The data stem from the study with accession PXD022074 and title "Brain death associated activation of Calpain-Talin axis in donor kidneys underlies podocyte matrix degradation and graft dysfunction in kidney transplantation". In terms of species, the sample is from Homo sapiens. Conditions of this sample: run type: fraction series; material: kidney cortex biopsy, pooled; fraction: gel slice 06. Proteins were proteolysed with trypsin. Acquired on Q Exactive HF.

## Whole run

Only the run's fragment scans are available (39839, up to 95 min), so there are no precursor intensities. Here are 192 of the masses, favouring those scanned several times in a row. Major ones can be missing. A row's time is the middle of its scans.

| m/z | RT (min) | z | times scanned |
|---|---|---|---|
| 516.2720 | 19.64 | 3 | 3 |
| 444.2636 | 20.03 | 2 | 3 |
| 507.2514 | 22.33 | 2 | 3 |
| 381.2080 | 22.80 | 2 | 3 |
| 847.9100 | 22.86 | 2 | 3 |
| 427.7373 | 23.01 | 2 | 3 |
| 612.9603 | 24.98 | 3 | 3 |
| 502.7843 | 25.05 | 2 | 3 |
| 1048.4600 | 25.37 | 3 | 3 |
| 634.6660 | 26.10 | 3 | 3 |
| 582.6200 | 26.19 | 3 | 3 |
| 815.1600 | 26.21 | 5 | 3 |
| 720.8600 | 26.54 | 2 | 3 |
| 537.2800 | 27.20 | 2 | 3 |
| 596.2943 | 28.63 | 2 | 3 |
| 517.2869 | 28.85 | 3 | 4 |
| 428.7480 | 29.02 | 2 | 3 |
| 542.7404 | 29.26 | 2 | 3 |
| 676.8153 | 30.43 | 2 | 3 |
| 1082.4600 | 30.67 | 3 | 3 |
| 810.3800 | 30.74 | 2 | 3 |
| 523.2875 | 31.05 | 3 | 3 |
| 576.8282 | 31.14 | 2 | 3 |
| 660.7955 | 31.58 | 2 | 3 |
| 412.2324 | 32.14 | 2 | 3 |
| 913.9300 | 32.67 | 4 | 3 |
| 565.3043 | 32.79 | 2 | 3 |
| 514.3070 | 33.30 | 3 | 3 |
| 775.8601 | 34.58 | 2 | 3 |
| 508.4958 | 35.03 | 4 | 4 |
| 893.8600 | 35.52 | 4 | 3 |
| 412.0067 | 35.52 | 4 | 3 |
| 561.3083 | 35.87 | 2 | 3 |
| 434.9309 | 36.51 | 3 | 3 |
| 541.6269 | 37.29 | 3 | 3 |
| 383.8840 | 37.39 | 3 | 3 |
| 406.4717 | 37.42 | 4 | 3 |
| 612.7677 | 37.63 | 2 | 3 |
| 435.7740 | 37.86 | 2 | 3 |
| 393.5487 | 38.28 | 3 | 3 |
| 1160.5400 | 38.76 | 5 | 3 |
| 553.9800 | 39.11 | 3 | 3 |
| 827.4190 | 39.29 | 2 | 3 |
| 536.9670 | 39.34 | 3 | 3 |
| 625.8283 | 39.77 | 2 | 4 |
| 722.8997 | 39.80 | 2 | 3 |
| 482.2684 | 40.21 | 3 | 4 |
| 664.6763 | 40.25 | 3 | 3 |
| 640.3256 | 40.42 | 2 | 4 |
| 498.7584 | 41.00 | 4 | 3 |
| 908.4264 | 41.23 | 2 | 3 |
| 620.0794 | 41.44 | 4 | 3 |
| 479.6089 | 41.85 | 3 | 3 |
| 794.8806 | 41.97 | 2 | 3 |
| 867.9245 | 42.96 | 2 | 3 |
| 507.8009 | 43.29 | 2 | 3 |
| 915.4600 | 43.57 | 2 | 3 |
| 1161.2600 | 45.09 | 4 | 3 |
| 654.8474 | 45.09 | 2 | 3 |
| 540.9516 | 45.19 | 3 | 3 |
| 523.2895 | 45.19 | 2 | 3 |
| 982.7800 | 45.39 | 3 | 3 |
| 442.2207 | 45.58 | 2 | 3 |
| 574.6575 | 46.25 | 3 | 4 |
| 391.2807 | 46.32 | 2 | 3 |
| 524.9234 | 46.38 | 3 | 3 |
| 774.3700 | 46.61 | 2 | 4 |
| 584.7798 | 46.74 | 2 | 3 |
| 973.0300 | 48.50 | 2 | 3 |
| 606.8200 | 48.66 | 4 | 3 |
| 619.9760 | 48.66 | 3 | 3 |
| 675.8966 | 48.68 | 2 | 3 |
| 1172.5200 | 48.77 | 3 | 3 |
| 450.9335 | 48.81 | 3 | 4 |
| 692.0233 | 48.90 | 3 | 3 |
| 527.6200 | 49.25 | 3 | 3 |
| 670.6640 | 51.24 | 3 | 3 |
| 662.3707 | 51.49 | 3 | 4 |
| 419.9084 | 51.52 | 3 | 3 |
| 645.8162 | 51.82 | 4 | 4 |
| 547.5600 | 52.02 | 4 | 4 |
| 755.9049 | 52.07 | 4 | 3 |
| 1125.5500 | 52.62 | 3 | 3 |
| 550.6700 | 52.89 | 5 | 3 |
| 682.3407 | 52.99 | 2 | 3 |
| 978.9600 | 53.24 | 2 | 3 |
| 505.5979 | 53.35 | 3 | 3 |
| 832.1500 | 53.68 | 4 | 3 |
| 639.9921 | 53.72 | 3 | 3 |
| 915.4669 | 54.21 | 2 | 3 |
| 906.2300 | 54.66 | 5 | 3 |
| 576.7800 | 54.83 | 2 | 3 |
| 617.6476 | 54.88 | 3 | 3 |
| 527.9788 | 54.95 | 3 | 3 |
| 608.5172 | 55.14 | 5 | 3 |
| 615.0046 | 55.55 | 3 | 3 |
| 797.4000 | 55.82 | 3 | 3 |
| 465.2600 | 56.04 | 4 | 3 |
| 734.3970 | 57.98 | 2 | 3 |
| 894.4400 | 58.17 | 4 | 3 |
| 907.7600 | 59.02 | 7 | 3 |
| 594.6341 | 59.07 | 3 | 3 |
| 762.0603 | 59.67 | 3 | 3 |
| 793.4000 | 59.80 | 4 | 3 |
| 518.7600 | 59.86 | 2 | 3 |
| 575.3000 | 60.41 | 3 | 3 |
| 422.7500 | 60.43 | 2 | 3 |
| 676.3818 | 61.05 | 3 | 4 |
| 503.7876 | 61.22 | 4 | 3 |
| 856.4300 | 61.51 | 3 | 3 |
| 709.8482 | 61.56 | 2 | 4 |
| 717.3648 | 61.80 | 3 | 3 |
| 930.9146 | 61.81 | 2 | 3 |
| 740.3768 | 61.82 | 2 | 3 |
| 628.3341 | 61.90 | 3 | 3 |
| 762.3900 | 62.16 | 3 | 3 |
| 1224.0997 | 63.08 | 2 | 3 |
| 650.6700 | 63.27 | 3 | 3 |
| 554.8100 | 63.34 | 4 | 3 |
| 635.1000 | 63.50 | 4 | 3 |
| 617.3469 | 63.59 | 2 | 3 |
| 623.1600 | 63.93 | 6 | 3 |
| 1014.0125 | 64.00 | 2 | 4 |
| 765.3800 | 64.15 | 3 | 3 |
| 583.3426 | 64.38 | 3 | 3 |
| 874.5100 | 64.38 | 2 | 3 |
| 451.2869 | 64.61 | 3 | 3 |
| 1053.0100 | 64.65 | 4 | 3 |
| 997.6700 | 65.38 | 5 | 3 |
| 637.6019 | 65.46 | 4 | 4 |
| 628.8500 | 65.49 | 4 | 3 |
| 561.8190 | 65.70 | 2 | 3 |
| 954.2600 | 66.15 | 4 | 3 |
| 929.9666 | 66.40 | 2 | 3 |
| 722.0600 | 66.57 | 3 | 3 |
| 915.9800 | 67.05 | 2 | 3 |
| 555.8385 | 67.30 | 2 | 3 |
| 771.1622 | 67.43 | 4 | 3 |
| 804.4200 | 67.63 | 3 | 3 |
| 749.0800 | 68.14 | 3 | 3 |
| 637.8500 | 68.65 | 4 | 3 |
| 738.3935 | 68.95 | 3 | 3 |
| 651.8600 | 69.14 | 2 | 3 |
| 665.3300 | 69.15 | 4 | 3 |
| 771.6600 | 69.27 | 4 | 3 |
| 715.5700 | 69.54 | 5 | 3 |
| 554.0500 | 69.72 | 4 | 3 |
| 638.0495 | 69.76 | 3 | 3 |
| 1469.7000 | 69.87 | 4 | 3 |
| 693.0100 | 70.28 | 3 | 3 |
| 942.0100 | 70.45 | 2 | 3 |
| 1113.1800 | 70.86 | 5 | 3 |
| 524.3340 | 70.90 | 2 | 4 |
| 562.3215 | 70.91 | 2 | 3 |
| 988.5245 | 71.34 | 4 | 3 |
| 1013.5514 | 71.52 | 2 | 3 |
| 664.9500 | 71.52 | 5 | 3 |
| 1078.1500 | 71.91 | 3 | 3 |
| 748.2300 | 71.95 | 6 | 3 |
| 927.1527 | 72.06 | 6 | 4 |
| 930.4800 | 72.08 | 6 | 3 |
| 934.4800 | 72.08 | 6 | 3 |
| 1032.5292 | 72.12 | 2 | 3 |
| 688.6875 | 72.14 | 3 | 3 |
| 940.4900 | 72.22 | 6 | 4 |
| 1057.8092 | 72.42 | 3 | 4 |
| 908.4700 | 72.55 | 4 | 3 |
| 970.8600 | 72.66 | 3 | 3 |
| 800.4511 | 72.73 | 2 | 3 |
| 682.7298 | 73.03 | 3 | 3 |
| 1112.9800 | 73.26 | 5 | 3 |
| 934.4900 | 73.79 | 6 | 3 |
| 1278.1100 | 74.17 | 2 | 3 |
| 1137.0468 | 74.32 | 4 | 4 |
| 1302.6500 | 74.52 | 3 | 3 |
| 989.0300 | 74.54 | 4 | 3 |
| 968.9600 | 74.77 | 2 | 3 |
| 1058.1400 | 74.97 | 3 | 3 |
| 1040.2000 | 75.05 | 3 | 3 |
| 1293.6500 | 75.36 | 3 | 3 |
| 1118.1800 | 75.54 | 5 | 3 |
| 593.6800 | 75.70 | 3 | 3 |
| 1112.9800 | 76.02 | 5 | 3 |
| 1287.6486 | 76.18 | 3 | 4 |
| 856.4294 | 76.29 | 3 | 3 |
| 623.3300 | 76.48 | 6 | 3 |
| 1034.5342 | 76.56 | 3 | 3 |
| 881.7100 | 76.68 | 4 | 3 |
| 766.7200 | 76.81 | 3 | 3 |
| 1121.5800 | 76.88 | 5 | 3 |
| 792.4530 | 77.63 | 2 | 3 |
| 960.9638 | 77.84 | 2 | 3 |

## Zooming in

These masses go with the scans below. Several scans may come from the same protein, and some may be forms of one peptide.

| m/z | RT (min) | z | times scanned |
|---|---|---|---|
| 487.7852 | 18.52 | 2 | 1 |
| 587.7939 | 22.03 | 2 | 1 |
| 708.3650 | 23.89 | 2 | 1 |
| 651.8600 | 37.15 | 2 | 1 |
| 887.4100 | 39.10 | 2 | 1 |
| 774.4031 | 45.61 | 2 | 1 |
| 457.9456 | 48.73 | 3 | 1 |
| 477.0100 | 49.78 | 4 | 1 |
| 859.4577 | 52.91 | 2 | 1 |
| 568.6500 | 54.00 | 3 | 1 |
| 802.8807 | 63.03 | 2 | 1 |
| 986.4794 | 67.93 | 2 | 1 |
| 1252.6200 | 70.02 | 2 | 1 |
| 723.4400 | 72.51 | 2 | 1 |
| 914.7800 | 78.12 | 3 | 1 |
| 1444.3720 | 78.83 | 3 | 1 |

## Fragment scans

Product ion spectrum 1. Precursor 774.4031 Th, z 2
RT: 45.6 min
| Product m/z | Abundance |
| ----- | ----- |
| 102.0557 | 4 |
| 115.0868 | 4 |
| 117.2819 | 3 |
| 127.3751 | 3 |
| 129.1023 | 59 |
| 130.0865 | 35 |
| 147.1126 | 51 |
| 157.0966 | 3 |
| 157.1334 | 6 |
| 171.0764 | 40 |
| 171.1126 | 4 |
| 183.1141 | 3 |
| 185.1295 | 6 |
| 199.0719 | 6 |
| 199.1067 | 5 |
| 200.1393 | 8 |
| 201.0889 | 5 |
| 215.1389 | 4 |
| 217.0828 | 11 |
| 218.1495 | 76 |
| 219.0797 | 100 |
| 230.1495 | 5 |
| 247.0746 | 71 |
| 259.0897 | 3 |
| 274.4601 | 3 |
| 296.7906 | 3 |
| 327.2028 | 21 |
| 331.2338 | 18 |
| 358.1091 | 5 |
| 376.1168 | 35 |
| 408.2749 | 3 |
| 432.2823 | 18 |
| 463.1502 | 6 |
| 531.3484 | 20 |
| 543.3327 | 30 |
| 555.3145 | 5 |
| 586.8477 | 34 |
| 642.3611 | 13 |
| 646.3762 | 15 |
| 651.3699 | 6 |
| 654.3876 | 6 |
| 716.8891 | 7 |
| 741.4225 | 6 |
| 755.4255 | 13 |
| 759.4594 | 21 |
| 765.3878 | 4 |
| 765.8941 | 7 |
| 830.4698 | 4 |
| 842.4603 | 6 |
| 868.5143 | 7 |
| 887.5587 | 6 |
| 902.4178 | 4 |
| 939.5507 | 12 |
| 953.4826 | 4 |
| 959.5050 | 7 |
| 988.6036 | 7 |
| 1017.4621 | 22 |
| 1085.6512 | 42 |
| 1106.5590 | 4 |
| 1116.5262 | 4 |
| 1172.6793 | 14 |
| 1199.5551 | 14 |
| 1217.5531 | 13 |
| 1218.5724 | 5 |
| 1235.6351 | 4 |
Peptide matches:
1) DMESPTKLDVTLAK (prob. 99%)
Source protein: Microtubule-associated protein 4 (MAP4, P27816)
Matched peaks:
- Imm-E, 102.0557
- y(1)-H2O, 129.1023
- y(1)-NH3, 130.0865
- y(1), 147.1126
- int LA-CO, 157.1334
- int PT-CO, 171.1126
- int LA, 185.1295
- int ES-H2O, 199.0719
- int PT, 199.1067
- y(2)-H2O, 200.1393
- int TL, 215.1389
- int ES, 217.0828
- y(2), 218.1495
- a(2), 219.0797
- int TK, 230.1495
- b(2), 247.0746
- int PTK, 327.2028
- y(3), 331.2338
- b(3)-H2O, 358.1091
- b(3), 376.1168
- y(4), 432.2823
- b(4), 463.1502
- y(5), 531.3484
- y(10)++, 543.3327
- int PTKLD, 555.3145
- y(11)++, 586.8477
- y(12)-H2O++, 642.3611
- y(6), 646.3762
- y(12)++, 651.3699
- y(13)++, 716.8891
- y(7), 759.4594
- parent-H2O++, 765.3878
- parent-NH3++, 765.8941
- y(8), 887.5587
- b(8), 902.4178
- y(9), 988.6036
- b(9), 1017.4621
- y(10), 1085.6512
- b(10), 1116.5262
- y(11), 1172.6793
- b(11)-H2O, 1199.5551

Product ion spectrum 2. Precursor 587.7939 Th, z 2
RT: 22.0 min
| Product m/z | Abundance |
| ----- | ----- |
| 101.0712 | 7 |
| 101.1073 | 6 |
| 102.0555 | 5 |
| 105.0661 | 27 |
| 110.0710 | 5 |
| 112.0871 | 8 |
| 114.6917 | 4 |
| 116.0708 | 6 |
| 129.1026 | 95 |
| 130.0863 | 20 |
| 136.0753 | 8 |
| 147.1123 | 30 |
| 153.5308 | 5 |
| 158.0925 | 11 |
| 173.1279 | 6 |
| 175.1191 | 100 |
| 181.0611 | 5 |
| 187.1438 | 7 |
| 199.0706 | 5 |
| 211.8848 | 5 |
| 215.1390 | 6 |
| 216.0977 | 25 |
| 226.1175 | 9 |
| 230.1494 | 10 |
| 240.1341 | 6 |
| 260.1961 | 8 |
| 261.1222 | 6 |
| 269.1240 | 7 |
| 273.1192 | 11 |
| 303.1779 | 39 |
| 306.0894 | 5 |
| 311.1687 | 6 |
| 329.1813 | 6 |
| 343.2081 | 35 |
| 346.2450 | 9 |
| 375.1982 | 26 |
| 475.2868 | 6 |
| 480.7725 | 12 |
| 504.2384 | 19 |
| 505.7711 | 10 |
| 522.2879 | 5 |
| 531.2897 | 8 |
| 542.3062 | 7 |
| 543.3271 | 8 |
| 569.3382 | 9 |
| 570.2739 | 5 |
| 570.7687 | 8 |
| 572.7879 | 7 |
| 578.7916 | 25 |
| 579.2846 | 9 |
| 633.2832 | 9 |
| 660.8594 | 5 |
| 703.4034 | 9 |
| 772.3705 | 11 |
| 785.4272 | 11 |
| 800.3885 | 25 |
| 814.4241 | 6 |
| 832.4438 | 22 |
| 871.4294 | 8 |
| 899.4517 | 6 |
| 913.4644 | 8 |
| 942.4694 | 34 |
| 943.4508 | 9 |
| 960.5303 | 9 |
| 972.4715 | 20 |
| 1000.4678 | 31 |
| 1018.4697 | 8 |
Peptide matches:
1) SQGLREEAER (prob. 99%)
Source protein: Huntingtin-interacting protein 1-related protein (HIP1R, O75146)
Matched peaks:
- Imm-Q, 101.0712
- Imm-E, 102.0555
- Imm-R-NH3, 112.0871
- y(1)-NH3, 158.0925
- y(1), 175.1191
- b(2)-NH3, 199.0706
- b(2), 216.0977
- b(3), 273.1192
- y(3), 375.1982
- y(4), 504.2384
- b(5), 542.3062
- parent-H2O++, 578.7916
- parent-NH3++, 579.2846
- y(5), 633.2832
- b(7), 800.3885
- b(8), 871.4294
- y(8)-NH3, 942.4694
- a(9), 972.4715
- b(9), 1000.4678

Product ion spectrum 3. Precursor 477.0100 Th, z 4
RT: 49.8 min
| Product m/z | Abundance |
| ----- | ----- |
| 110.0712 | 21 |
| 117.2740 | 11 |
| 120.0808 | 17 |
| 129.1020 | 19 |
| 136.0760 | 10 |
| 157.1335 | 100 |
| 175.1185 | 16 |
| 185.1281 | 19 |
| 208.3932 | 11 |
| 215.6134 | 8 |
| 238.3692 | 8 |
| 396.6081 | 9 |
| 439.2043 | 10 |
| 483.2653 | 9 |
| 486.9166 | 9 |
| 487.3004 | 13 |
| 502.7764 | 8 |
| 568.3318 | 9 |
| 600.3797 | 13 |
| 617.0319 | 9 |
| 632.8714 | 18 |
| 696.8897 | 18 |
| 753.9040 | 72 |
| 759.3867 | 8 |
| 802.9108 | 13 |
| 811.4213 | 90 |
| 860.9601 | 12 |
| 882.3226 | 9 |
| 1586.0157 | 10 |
Peptide matches:
1) ALVDNEQLRHELAQLR (prob. 90%)
Source protein: Huntingtin-interacting protein 1-related protein (HIP1R, O75146)
Matched peaks:
- Imm-H, 110.0712
- a(2), 157.1335
- y(1), 175.1185
- b(2), 185.1281
- y(4), 487.3004
- y(9)++, 568.3318
- y(5), 600.3797
- y(11)++, 696.8897
- y(12)++, 753.9040
- y(13)-NH3++, 802.9108
- y(13)++, 811.4213
- y(14)++, 860.9601

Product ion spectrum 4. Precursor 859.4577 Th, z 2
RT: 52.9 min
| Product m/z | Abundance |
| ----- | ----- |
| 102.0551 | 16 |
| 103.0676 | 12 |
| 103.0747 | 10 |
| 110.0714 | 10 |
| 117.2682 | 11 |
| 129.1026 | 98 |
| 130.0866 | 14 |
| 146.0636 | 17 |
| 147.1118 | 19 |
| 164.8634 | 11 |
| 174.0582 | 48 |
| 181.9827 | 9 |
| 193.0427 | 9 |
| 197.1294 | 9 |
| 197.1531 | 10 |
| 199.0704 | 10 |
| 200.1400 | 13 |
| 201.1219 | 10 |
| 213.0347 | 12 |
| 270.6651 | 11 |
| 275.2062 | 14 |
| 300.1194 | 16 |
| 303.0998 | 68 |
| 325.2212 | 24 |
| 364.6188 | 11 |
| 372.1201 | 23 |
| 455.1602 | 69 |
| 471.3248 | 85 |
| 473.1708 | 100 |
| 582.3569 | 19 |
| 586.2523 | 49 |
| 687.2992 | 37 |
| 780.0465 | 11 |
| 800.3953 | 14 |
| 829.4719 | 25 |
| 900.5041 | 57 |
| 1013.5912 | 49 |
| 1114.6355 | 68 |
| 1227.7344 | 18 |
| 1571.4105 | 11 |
Peptide matches:
1) (ac)-MESTLTLATEQPVKK (prob. 99%)
Source protein: Ectonucleotide pyrophosphatase/phosphodiesterase family member 3 (ENPP3, O14638)
Matched peaks:
- Imm-E, 102.0551
- y(1)-H2O, 129.1026
- y(1)-NH3, 130.0866
- a(1), 146.0636
- y(1), 147.1118
- b(1), 174.0582
- y(2), 275.2062
- b(2), 303.0998
- int PVK, 325.2212
- b(3)-H2O, 372.1201
- y(4), 471.3248
- b(4)-H2O, 473.1708
- y(5)-NH3, 582.3569
- b(5)-H2O, 586.2523
- b(6)-H2O, 687.2992
- y(7), 829.4719
- y(8), 900.5041
- y(9), 1013.5912
- y(10), 1114.6355
- y(11), 1227.7344

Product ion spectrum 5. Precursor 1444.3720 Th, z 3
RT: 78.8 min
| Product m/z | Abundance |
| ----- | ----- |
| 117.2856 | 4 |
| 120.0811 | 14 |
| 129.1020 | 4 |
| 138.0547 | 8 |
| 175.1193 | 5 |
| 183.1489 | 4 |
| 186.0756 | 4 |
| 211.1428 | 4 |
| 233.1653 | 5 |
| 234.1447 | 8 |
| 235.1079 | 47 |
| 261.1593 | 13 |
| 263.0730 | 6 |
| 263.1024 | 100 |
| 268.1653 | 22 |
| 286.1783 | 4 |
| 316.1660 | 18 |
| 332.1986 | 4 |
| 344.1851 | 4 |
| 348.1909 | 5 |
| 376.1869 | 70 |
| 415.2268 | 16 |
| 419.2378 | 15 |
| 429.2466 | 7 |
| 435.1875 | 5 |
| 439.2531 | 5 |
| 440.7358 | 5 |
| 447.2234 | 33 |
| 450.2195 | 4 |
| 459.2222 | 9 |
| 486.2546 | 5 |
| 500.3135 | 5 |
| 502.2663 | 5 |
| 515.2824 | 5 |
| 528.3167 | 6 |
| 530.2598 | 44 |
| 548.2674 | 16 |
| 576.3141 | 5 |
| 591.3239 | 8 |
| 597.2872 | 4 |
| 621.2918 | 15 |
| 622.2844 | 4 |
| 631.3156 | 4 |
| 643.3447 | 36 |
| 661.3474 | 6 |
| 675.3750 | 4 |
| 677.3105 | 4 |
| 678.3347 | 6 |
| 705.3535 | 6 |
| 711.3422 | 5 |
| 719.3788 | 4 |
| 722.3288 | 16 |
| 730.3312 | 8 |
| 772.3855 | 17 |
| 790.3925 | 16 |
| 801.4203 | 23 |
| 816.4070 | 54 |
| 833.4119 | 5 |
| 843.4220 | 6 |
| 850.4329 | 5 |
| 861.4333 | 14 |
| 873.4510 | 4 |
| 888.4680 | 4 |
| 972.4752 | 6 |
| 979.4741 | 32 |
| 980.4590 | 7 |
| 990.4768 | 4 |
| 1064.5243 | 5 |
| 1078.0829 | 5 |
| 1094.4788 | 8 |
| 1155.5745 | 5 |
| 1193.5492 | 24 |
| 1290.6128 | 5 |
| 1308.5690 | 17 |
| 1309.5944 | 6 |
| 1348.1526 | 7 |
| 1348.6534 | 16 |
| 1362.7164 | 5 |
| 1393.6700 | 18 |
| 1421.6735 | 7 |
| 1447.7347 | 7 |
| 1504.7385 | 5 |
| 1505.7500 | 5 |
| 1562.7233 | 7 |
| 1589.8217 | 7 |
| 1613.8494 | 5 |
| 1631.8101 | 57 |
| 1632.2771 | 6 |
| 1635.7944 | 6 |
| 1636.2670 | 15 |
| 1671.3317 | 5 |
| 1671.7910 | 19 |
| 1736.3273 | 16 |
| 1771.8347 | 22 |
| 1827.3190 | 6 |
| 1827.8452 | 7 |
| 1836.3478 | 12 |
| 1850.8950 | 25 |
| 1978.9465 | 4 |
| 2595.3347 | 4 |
Peptide matches:
1) DFIATLEAEAFDDVVGETVGKTDYIPLLDVDEKTGNSESK (prob. 99%)
Source protein: Microtubule-associated protein 4 (MAP4, P27816)
Matched peaks:
- Imm-F, 120.0811
- y(1)-H2O, 129.1020
- int IP-CO, 183.1489
- int IP, 211.1428
- int FI-CO, 233.1653
- y(2), 234.1447
- a(2), 235.1079
- int FI, 261.1593
- b(2), 263.1024
- int IAT-H2O, 268.1653
- int IAT, 286.1783
- int FIA, 332.1986
- a(3), 348.1909
- b(3), 376.1869
- int PLLD, 439.2531
- b(4), 447.2234
- y(4), 450.2195
- b(5)-H2O, 530.2598
- b(5), 548.2674
- y(11)++, 597.2872
- y(6), 621.2918
- b(6)-H2O, 643.3447
- b(6), 661.3474
- y(13)++, 711.3422
- y(7), 722.3288
- b(7)-H2O, 772.3855
- b(7), 790.3925
- y(15)++, 816.4070
- y(8)-NH3, 833.4119
- b(8)-H2O, 843.4220
- y(8), 850.4329
- b(8), 861.4333
- b(9)-H2O, 972.4752
- y(9), 979.4741
- b(9), 990.4768
- y(10), 1094.4788
- y(11), 1193.5492
- y(12), 1308.5690
- y(25)++, 1348.1526
- y(25)++ isotope, 1348.6534
- y(13), 1421.6735
- y(28)++, 1504.7385
- y(15), 1631.8101
- y(30)++, 1635.7944
- y(31)++, 1671.3317

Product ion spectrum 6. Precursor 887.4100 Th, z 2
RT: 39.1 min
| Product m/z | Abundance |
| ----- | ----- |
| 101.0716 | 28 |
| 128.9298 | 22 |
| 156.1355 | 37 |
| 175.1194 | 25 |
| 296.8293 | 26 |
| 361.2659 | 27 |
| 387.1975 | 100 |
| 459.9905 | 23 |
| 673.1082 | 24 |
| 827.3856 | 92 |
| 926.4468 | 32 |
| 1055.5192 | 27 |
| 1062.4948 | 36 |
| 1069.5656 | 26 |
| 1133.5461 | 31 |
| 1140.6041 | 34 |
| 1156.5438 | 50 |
Peptide matches:
1) TTSEAQTEVPLDDPDR (prob. 90%)
Source protein: ATP-binding cassette sub-family C member 6 (ABCC6, O95255)
Matched peaks:
- Imm-Q, 101.0716
- y(1), 175.1194
- y(3), 387.1975
- y(7), 827.3856
- y(8), 926.4468
- y(9), 1055.5192
- y(10), 1156.5438

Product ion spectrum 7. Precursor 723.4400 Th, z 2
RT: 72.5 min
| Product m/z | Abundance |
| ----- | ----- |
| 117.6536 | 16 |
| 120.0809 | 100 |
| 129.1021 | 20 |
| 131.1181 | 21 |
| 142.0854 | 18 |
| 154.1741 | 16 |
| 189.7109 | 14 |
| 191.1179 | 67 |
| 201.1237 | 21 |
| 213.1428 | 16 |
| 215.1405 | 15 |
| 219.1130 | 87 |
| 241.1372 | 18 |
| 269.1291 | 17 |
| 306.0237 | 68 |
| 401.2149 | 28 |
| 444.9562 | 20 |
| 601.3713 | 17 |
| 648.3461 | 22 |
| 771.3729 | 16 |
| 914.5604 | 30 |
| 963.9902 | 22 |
Peptide matches:
1) AFVTLTVLNILNK (prob. 90%)
Source protein: ATP-binding cassette sub-family C member 6 (ABCC6, O95255)
Matched peaks:
- Imm-F, 120.0809
- y(1)-H2O, 129.1021
- a(2), 191.1179
- int VT, 201.1237
- int TL, 215.1405
- b(2), 219.1130
- b(4)-H2O, 401.2149
- y(5), 601.3713
- y(8), 914.5604

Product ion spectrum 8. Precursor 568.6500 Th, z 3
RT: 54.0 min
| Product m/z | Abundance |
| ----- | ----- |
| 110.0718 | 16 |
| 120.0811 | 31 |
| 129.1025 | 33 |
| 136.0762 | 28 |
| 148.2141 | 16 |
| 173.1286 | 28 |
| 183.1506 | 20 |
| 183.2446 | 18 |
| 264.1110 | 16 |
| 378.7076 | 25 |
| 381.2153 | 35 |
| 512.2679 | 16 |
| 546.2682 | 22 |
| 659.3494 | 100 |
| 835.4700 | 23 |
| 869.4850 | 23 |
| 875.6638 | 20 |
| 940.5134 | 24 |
Peptide matches:
1) YRPELPLAVQGVSFK (prob. 90%)
Source protein: ATP-binding cassette sub-family C member 6 (ABCC6, O95255)
Matched peaks:
- Imm-F, 120.0811
- y(1)-H2O, 129.1025
- Imm-Y, 136.0762
- b(6)++, 378.7076
- y(3), 381.2153
- b(4), 546.2682
- b(5), 659.3494
- y(8), 835.4700
- b(7), 869.4850
- b(8), 940.5134

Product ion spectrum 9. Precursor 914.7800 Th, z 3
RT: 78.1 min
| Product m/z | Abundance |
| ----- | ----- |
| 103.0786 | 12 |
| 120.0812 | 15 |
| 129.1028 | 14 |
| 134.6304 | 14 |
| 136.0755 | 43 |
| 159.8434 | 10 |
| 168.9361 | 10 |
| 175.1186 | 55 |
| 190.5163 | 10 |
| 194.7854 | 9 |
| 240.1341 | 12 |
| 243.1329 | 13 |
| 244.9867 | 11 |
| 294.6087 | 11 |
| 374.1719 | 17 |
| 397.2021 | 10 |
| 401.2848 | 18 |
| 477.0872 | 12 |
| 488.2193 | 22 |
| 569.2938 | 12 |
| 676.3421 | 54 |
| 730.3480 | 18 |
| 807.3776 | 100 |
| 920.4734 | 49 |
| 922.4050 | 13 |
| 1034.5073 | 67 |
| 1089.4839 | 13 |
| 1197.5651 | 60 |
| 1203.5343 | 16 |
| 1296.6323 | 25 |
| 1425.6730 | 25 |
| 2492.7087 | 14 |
Peptide matches:
1) EKTEVEPFENIEVYNLMC(cam)DLLR with an M+1 precursor (prob. 90%)
Source protein: Ectonucleotide pyrophosphatase/phosphodiesterase family member 3 (ENPP3, O14638)
Matched peaks:
- Imm-F, 120.0812
- Imm-Y, 136.0755
- y(1), 175.1186
- b(2)-H2O, 240.1341
- int IE, 243.1329
- y(3), 401.2848
- b(5)-H2O, 569.2938
- y(5), 676.3421
- y(6), 807.3776
- y(7), 920.4734
- y(8), 1034.5073
- y(9), 1197.5651
- b(10), 1203.5343
- y(10), 1296.6323
- y(11), 1425.6730

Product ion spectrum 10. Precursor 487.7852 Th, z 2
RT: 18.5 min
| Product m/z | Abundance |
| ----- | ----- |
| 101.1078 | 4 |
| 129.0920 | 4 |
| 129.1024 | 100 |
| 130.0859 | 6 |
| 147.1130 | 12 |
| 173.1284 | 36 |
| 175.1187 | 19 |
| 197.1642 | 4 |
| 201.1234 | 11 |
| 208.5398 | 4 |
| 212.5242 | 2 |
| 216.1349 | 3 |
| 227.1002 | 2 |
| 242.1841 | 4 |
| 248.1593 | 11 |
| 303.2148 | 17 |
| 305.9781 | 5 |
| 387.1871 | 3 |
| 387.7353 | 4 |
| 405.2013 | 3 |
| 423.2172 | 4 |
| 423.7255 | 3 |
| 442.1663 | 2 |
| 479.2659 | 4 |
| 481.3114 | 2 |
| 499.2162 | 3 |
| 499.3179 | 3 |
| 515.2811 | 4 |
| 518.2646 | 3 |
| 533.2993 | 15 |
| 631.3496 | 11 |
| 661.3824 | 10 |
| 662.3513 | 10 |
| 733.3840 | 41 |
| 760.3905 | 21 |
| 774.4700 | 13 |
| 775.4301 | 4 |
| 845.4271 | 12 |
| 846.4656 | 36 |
Peptide matches:
1) KLAETEKR (prob. 99%)
Source protein: Rabankyrin-5 (ANKFY1, Q9P2R3)
Matched peaks:
- a(1), 101.1078
- y(1), 175.1187
- b(2), 242.1841
- y(2), 303.2148
- parent-NH3++, 479.2659
- y(4), 533.2993
- y(5), 662.3513
- y(6), 733.3840
- y(7), 846.4656

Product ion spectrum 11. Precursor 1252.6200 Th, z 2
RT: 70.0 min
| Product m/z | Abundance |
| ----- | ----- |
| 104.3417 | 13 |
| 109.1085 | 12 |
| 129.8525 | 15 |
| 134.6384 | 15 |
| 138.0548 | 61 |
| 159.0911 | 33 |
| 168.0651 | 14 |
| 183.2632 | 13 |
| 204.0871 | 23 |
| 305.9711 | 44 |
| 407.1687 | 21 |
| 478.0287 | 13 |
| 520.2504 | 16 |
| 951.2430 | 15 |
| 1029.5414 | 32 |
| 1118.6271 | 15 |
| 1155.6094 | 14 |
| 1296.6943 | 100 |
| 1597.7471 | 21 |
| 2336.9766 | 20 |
Peptide matches:
1) GYWLSLWADDPAVGGQQTQAALR with an M+1 precursor (prob. 60%)
Source protein: ATP-binding cassette sub-family C member 6 (ABCC6, O95255), if the peptide is right
Matched peaks:
- Imm-W, 159.0911
- b(3), 407.1687
- b(4), 520.2504
- y(10), 1029.5414
- y(13), 1296.6943

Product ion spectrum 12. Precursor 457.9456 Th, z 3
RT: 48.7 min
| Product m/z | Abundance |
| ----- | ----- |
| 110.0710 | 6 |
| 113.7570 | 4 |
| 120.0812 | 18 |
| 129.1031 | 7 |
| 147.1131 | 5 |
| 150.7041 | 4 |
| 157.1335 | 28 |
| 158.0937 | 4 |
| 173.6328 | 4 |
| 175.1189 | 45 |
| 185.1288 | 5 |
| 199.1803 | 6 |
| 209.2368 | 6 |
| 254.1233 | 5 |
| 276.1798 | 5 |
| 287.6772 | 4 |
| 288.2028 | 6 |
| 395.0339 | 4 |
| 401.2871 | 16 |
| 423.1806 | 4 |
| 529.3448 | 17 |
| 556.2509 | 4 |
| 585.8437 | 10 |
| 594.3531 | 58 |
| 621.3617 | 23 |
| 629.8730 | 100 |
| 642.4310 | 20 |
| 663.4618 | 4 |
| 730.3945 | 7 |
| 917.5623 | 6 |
Peptide matches:
1) LANRFQLQLLR (prob. 99%)
Source protein: Rabankyrin-5 (ANKFY1, Q9P2R3)
Matched peaks:
- Imm-F, 120.0812
- a(2), 157.1335
- y(1)-NH3, 158.0937
- y(1), 175.1189
- b(2), 185.1288
- y(2), 288.2028
- y(3), 401.2871
- y(4), 529.3448
- y(9)-NH3++, 585.8437
- y(9)++, 594.3531
- y(10)-NH3++, 621.3617
- y(10)++, 629.8730
- y(5), 642.4310
- b(6), 730.3945
- y(7), 917.5623

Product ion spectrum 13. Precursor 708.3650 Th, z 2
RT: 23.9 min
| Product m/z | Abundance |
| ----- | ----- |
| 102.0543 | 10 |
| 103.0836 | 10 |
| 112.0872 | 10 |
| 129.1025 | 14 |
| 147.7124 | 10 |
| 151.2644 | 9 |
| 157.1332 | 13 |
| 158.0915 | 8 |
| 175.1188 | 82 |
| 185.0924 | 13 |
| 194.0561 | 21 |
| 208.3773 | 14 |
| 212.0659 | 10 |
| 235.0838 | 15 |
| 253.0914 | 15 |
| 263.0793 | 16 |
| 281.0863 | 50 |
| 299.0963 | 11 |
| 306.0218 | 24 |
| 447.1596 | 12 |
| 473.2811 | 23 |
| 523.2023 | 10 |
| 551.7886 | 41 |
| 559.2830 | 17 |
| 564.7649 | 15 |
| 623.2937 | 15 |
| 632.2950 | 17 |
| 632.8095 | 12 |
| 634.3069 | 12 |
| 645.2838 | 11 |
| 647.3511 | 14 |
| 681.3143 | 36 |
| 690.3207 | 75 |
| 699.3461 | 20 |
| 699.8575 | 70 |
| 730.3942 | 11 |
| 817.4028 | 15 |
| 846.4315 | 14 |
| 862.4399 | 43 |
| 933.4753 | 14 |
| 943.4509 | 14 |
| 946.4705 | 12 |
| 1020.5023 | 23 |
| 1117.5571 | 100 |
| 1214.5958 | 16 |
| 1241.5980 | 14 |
Peptide matches:
1) LAERESQEQGLR (prob. 99%)
Source protein: Huntingtin-interacting protein 1-related protein (HIP1R, O75146)
Matched peaks:
- Imm-E, 102.0543
- Imm-R-NH3, 112.0872
- a(2), 157.1332
- y(1)-NH3, 158.0915
- y(1), 175.1188
- y(4), 473.2811
- y(9)++, 551.7886
- b(10)++, 564.7649
- parent-NH3++, 699.8575
- y(6), 730.3942
- y(7), 817.4028
- b(8), 943.4509
- y(8), 946.4705
- y(10)-NH3, 1214.5958
- b(11), 1241.5980

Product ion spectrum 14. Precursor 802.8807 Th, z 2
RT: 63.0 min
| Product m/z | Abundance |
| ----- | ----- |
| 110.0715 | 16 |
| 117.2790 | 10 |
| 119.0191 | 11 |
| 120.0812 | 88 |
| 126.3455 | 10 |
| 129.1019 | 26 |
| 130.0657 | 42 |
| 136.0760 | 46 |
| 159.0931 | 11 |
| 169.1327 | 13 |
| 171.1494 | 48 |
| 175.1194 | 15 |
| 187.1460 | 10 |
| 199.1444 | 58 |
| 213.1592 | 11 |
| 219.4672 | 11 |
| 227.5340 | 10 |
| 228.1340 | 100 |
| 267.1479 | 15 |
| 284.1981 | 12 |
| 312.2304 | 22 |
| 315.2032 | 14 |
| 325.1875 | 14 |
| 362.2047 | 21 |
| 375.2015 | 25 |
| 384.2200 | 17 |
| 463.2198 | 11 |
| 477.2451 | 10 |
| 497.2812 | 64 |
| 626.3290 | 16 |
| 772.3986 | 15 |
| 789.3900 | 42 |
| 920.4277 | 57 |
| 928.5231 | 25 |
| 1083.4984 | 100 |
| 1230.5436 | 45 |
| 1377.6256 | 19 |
Peptide matches:
1) INFFYMYEGPAPR (prob. 99%)
Source protein: Ectonucleotide pyrophosphatase/phosphodiesterase family member 3 (ENPP3, O14638)
Matched peaks:
- Imm-F, 120.0812
- Imm-Y, 136.0760
- y(1), 175.1194
- b(2), 228.1340
- b(3), 375.2015
- y(5), 497.2812
- y(6), 626.3290
- y(7), 789.3900
- y(8), 920.4277
- y(9), 1083.4984
- y(10), 1230.5436
- y(11), 1377.6256

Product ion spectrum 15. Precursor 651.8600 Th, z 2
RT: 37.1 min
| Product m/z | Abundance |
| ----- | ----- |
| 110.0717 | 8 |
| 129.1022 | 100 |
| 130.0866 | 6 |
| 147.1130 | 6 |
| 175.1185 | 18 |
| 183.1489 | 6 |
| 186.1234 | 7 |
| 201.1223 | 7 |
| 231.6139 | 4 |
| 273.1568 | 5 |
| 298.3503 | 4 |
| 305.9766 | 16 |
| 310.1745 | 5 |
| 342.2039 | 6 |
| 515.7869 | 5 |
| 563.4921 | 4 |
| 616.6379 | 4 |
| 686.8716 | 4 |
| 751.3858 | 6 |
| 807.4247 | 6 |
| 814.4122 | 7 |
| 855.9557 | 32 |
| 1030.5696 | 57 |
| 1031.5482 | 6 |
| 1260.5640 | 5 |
Peptide matches:
1) KGSFQIVSATHK (prob. 90%)
Source protein: Zinc finger protein 354A (ZNF354A, O60765)
Matched peaks:
- Imm-H, 110.0717
- y(1)-H2O, 129.1022
- y(1)-NH3, 130.0866
- y(1), 147.1130
- b(2), 186.1234
- b(3), 273.1568
- y(9)++, 515.7869
- y(9), 1030.5696

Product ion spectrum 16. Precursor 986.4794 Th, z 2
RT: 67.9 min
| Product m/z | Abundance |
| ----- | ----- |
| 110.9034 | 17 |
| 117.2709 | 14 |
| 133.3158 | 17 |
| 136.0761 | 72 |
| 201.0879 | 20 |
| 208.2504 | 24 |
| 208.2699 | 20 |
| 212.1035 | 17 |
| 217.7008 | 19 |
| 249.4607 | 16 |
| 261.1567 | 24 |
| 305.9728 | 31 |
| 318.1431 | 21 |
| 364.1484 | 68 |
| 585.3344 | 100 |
Peptide matches:
1) AEYLYTWDTLMPNINK (prob. 90%)
Source protein: Ectonucleotide pyrophosphatase/phosphodiesterase family member 3 (ENPP3, O14638)
Matched peaks:
- Imm-Y, 136.0761
- b(2), 201.0879
- int PN, 212.1035
- y(2), 261.1567
- b(3), 364.1484
- y(5), 585.3344

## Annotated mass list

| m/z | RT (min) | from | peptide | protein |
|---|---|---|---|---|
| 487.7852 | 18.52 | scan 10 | KLAETEKR | ANKFY1 |
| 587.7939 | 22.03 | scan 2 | SQGLREEAER | HIP1R |
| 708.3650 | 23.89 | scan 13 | LAERESQEQGLR | HIP1R |
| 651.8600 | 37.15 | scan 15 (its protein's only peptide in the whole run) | KGSFQIVSATHK | ZNF354A (rests on one peptide) |
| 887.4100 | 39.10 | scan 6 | TTSEAQTEVPLDDPDR | ABCC6 |
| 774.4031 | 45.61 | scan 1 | DMESPTKLDVTLAK | MAP4 |
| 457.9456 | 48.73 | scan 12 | LANRFQLQLLR | ANKFY1 |
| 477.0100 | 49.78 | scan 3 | ALVDNEQLRHELAQLR | HIP1R |
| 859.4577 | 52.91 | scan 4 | (ac)-MESTLTLATEQPVKK | ENPP3 |
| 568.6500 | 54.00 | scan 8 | YRPELPLAVQGVSFK | ABCC6 |
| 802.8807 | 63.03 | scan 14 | INFFYMYEGPAPR | ENPP3 |
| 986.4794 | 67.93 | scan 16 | AEYLYTWDTLMPNINK | ENPP3 |
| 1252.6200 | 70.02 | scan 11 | GYWLSLWADDPAVGGQQTQAALR with an M+1 precursor (uncertain) | ABCC6, if the peptide is right |
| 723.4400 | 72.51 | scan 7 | AFVTLTVLNILNK | ABCC6 |
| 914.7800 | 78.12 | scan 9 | EKTEVEPFENIEVYNLMC(cam)DLLR with an M+1 precursor | ENPP3 |
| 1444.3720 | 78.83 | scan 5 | DFIATLEAEAFDDVVGETVGKTDYIPLLDVDEKTGNSESK | MAP4 |

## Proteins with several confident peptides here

- Scans 1 and 5: 2 peptides of Microtubule-associated protein 4 (MAP4, P27816). These scans cover residues 24-63 and 277-290 of its 1152 residues.
- Scans 2, 3 and 13: 3 peptides of Huntingtin-interacting protein 1-related protein (HIP1R, O75146). These scans cover residues 405-420, 429-438 and 602-613 of its 1068 residues.
- Scans 4, 9, 14 and 16: 4 peptides of Ectonucleotide pyrophosphatase/phosphodiesterase family member 3 (ENPP3, O14638). These scans cover residues 1-15, 171-186, 393-405 and 505-526 of its 875 residues.
- Scans 6, 7 and 8: 3 peptides of ATP-binding cassette sub-family C member 6 (ABCC6, O95255). These scans cover residues 567-579, 900-915 and 1274-1288 of its 1503 residues. Scan 11 may belong here too.
- Scans 10 and 12: 2 peptides of Rabankyrin-5 (ANKFY1, Q9P2R3). These scans cover residues 26-33 and 141-151 of its 1169 residues.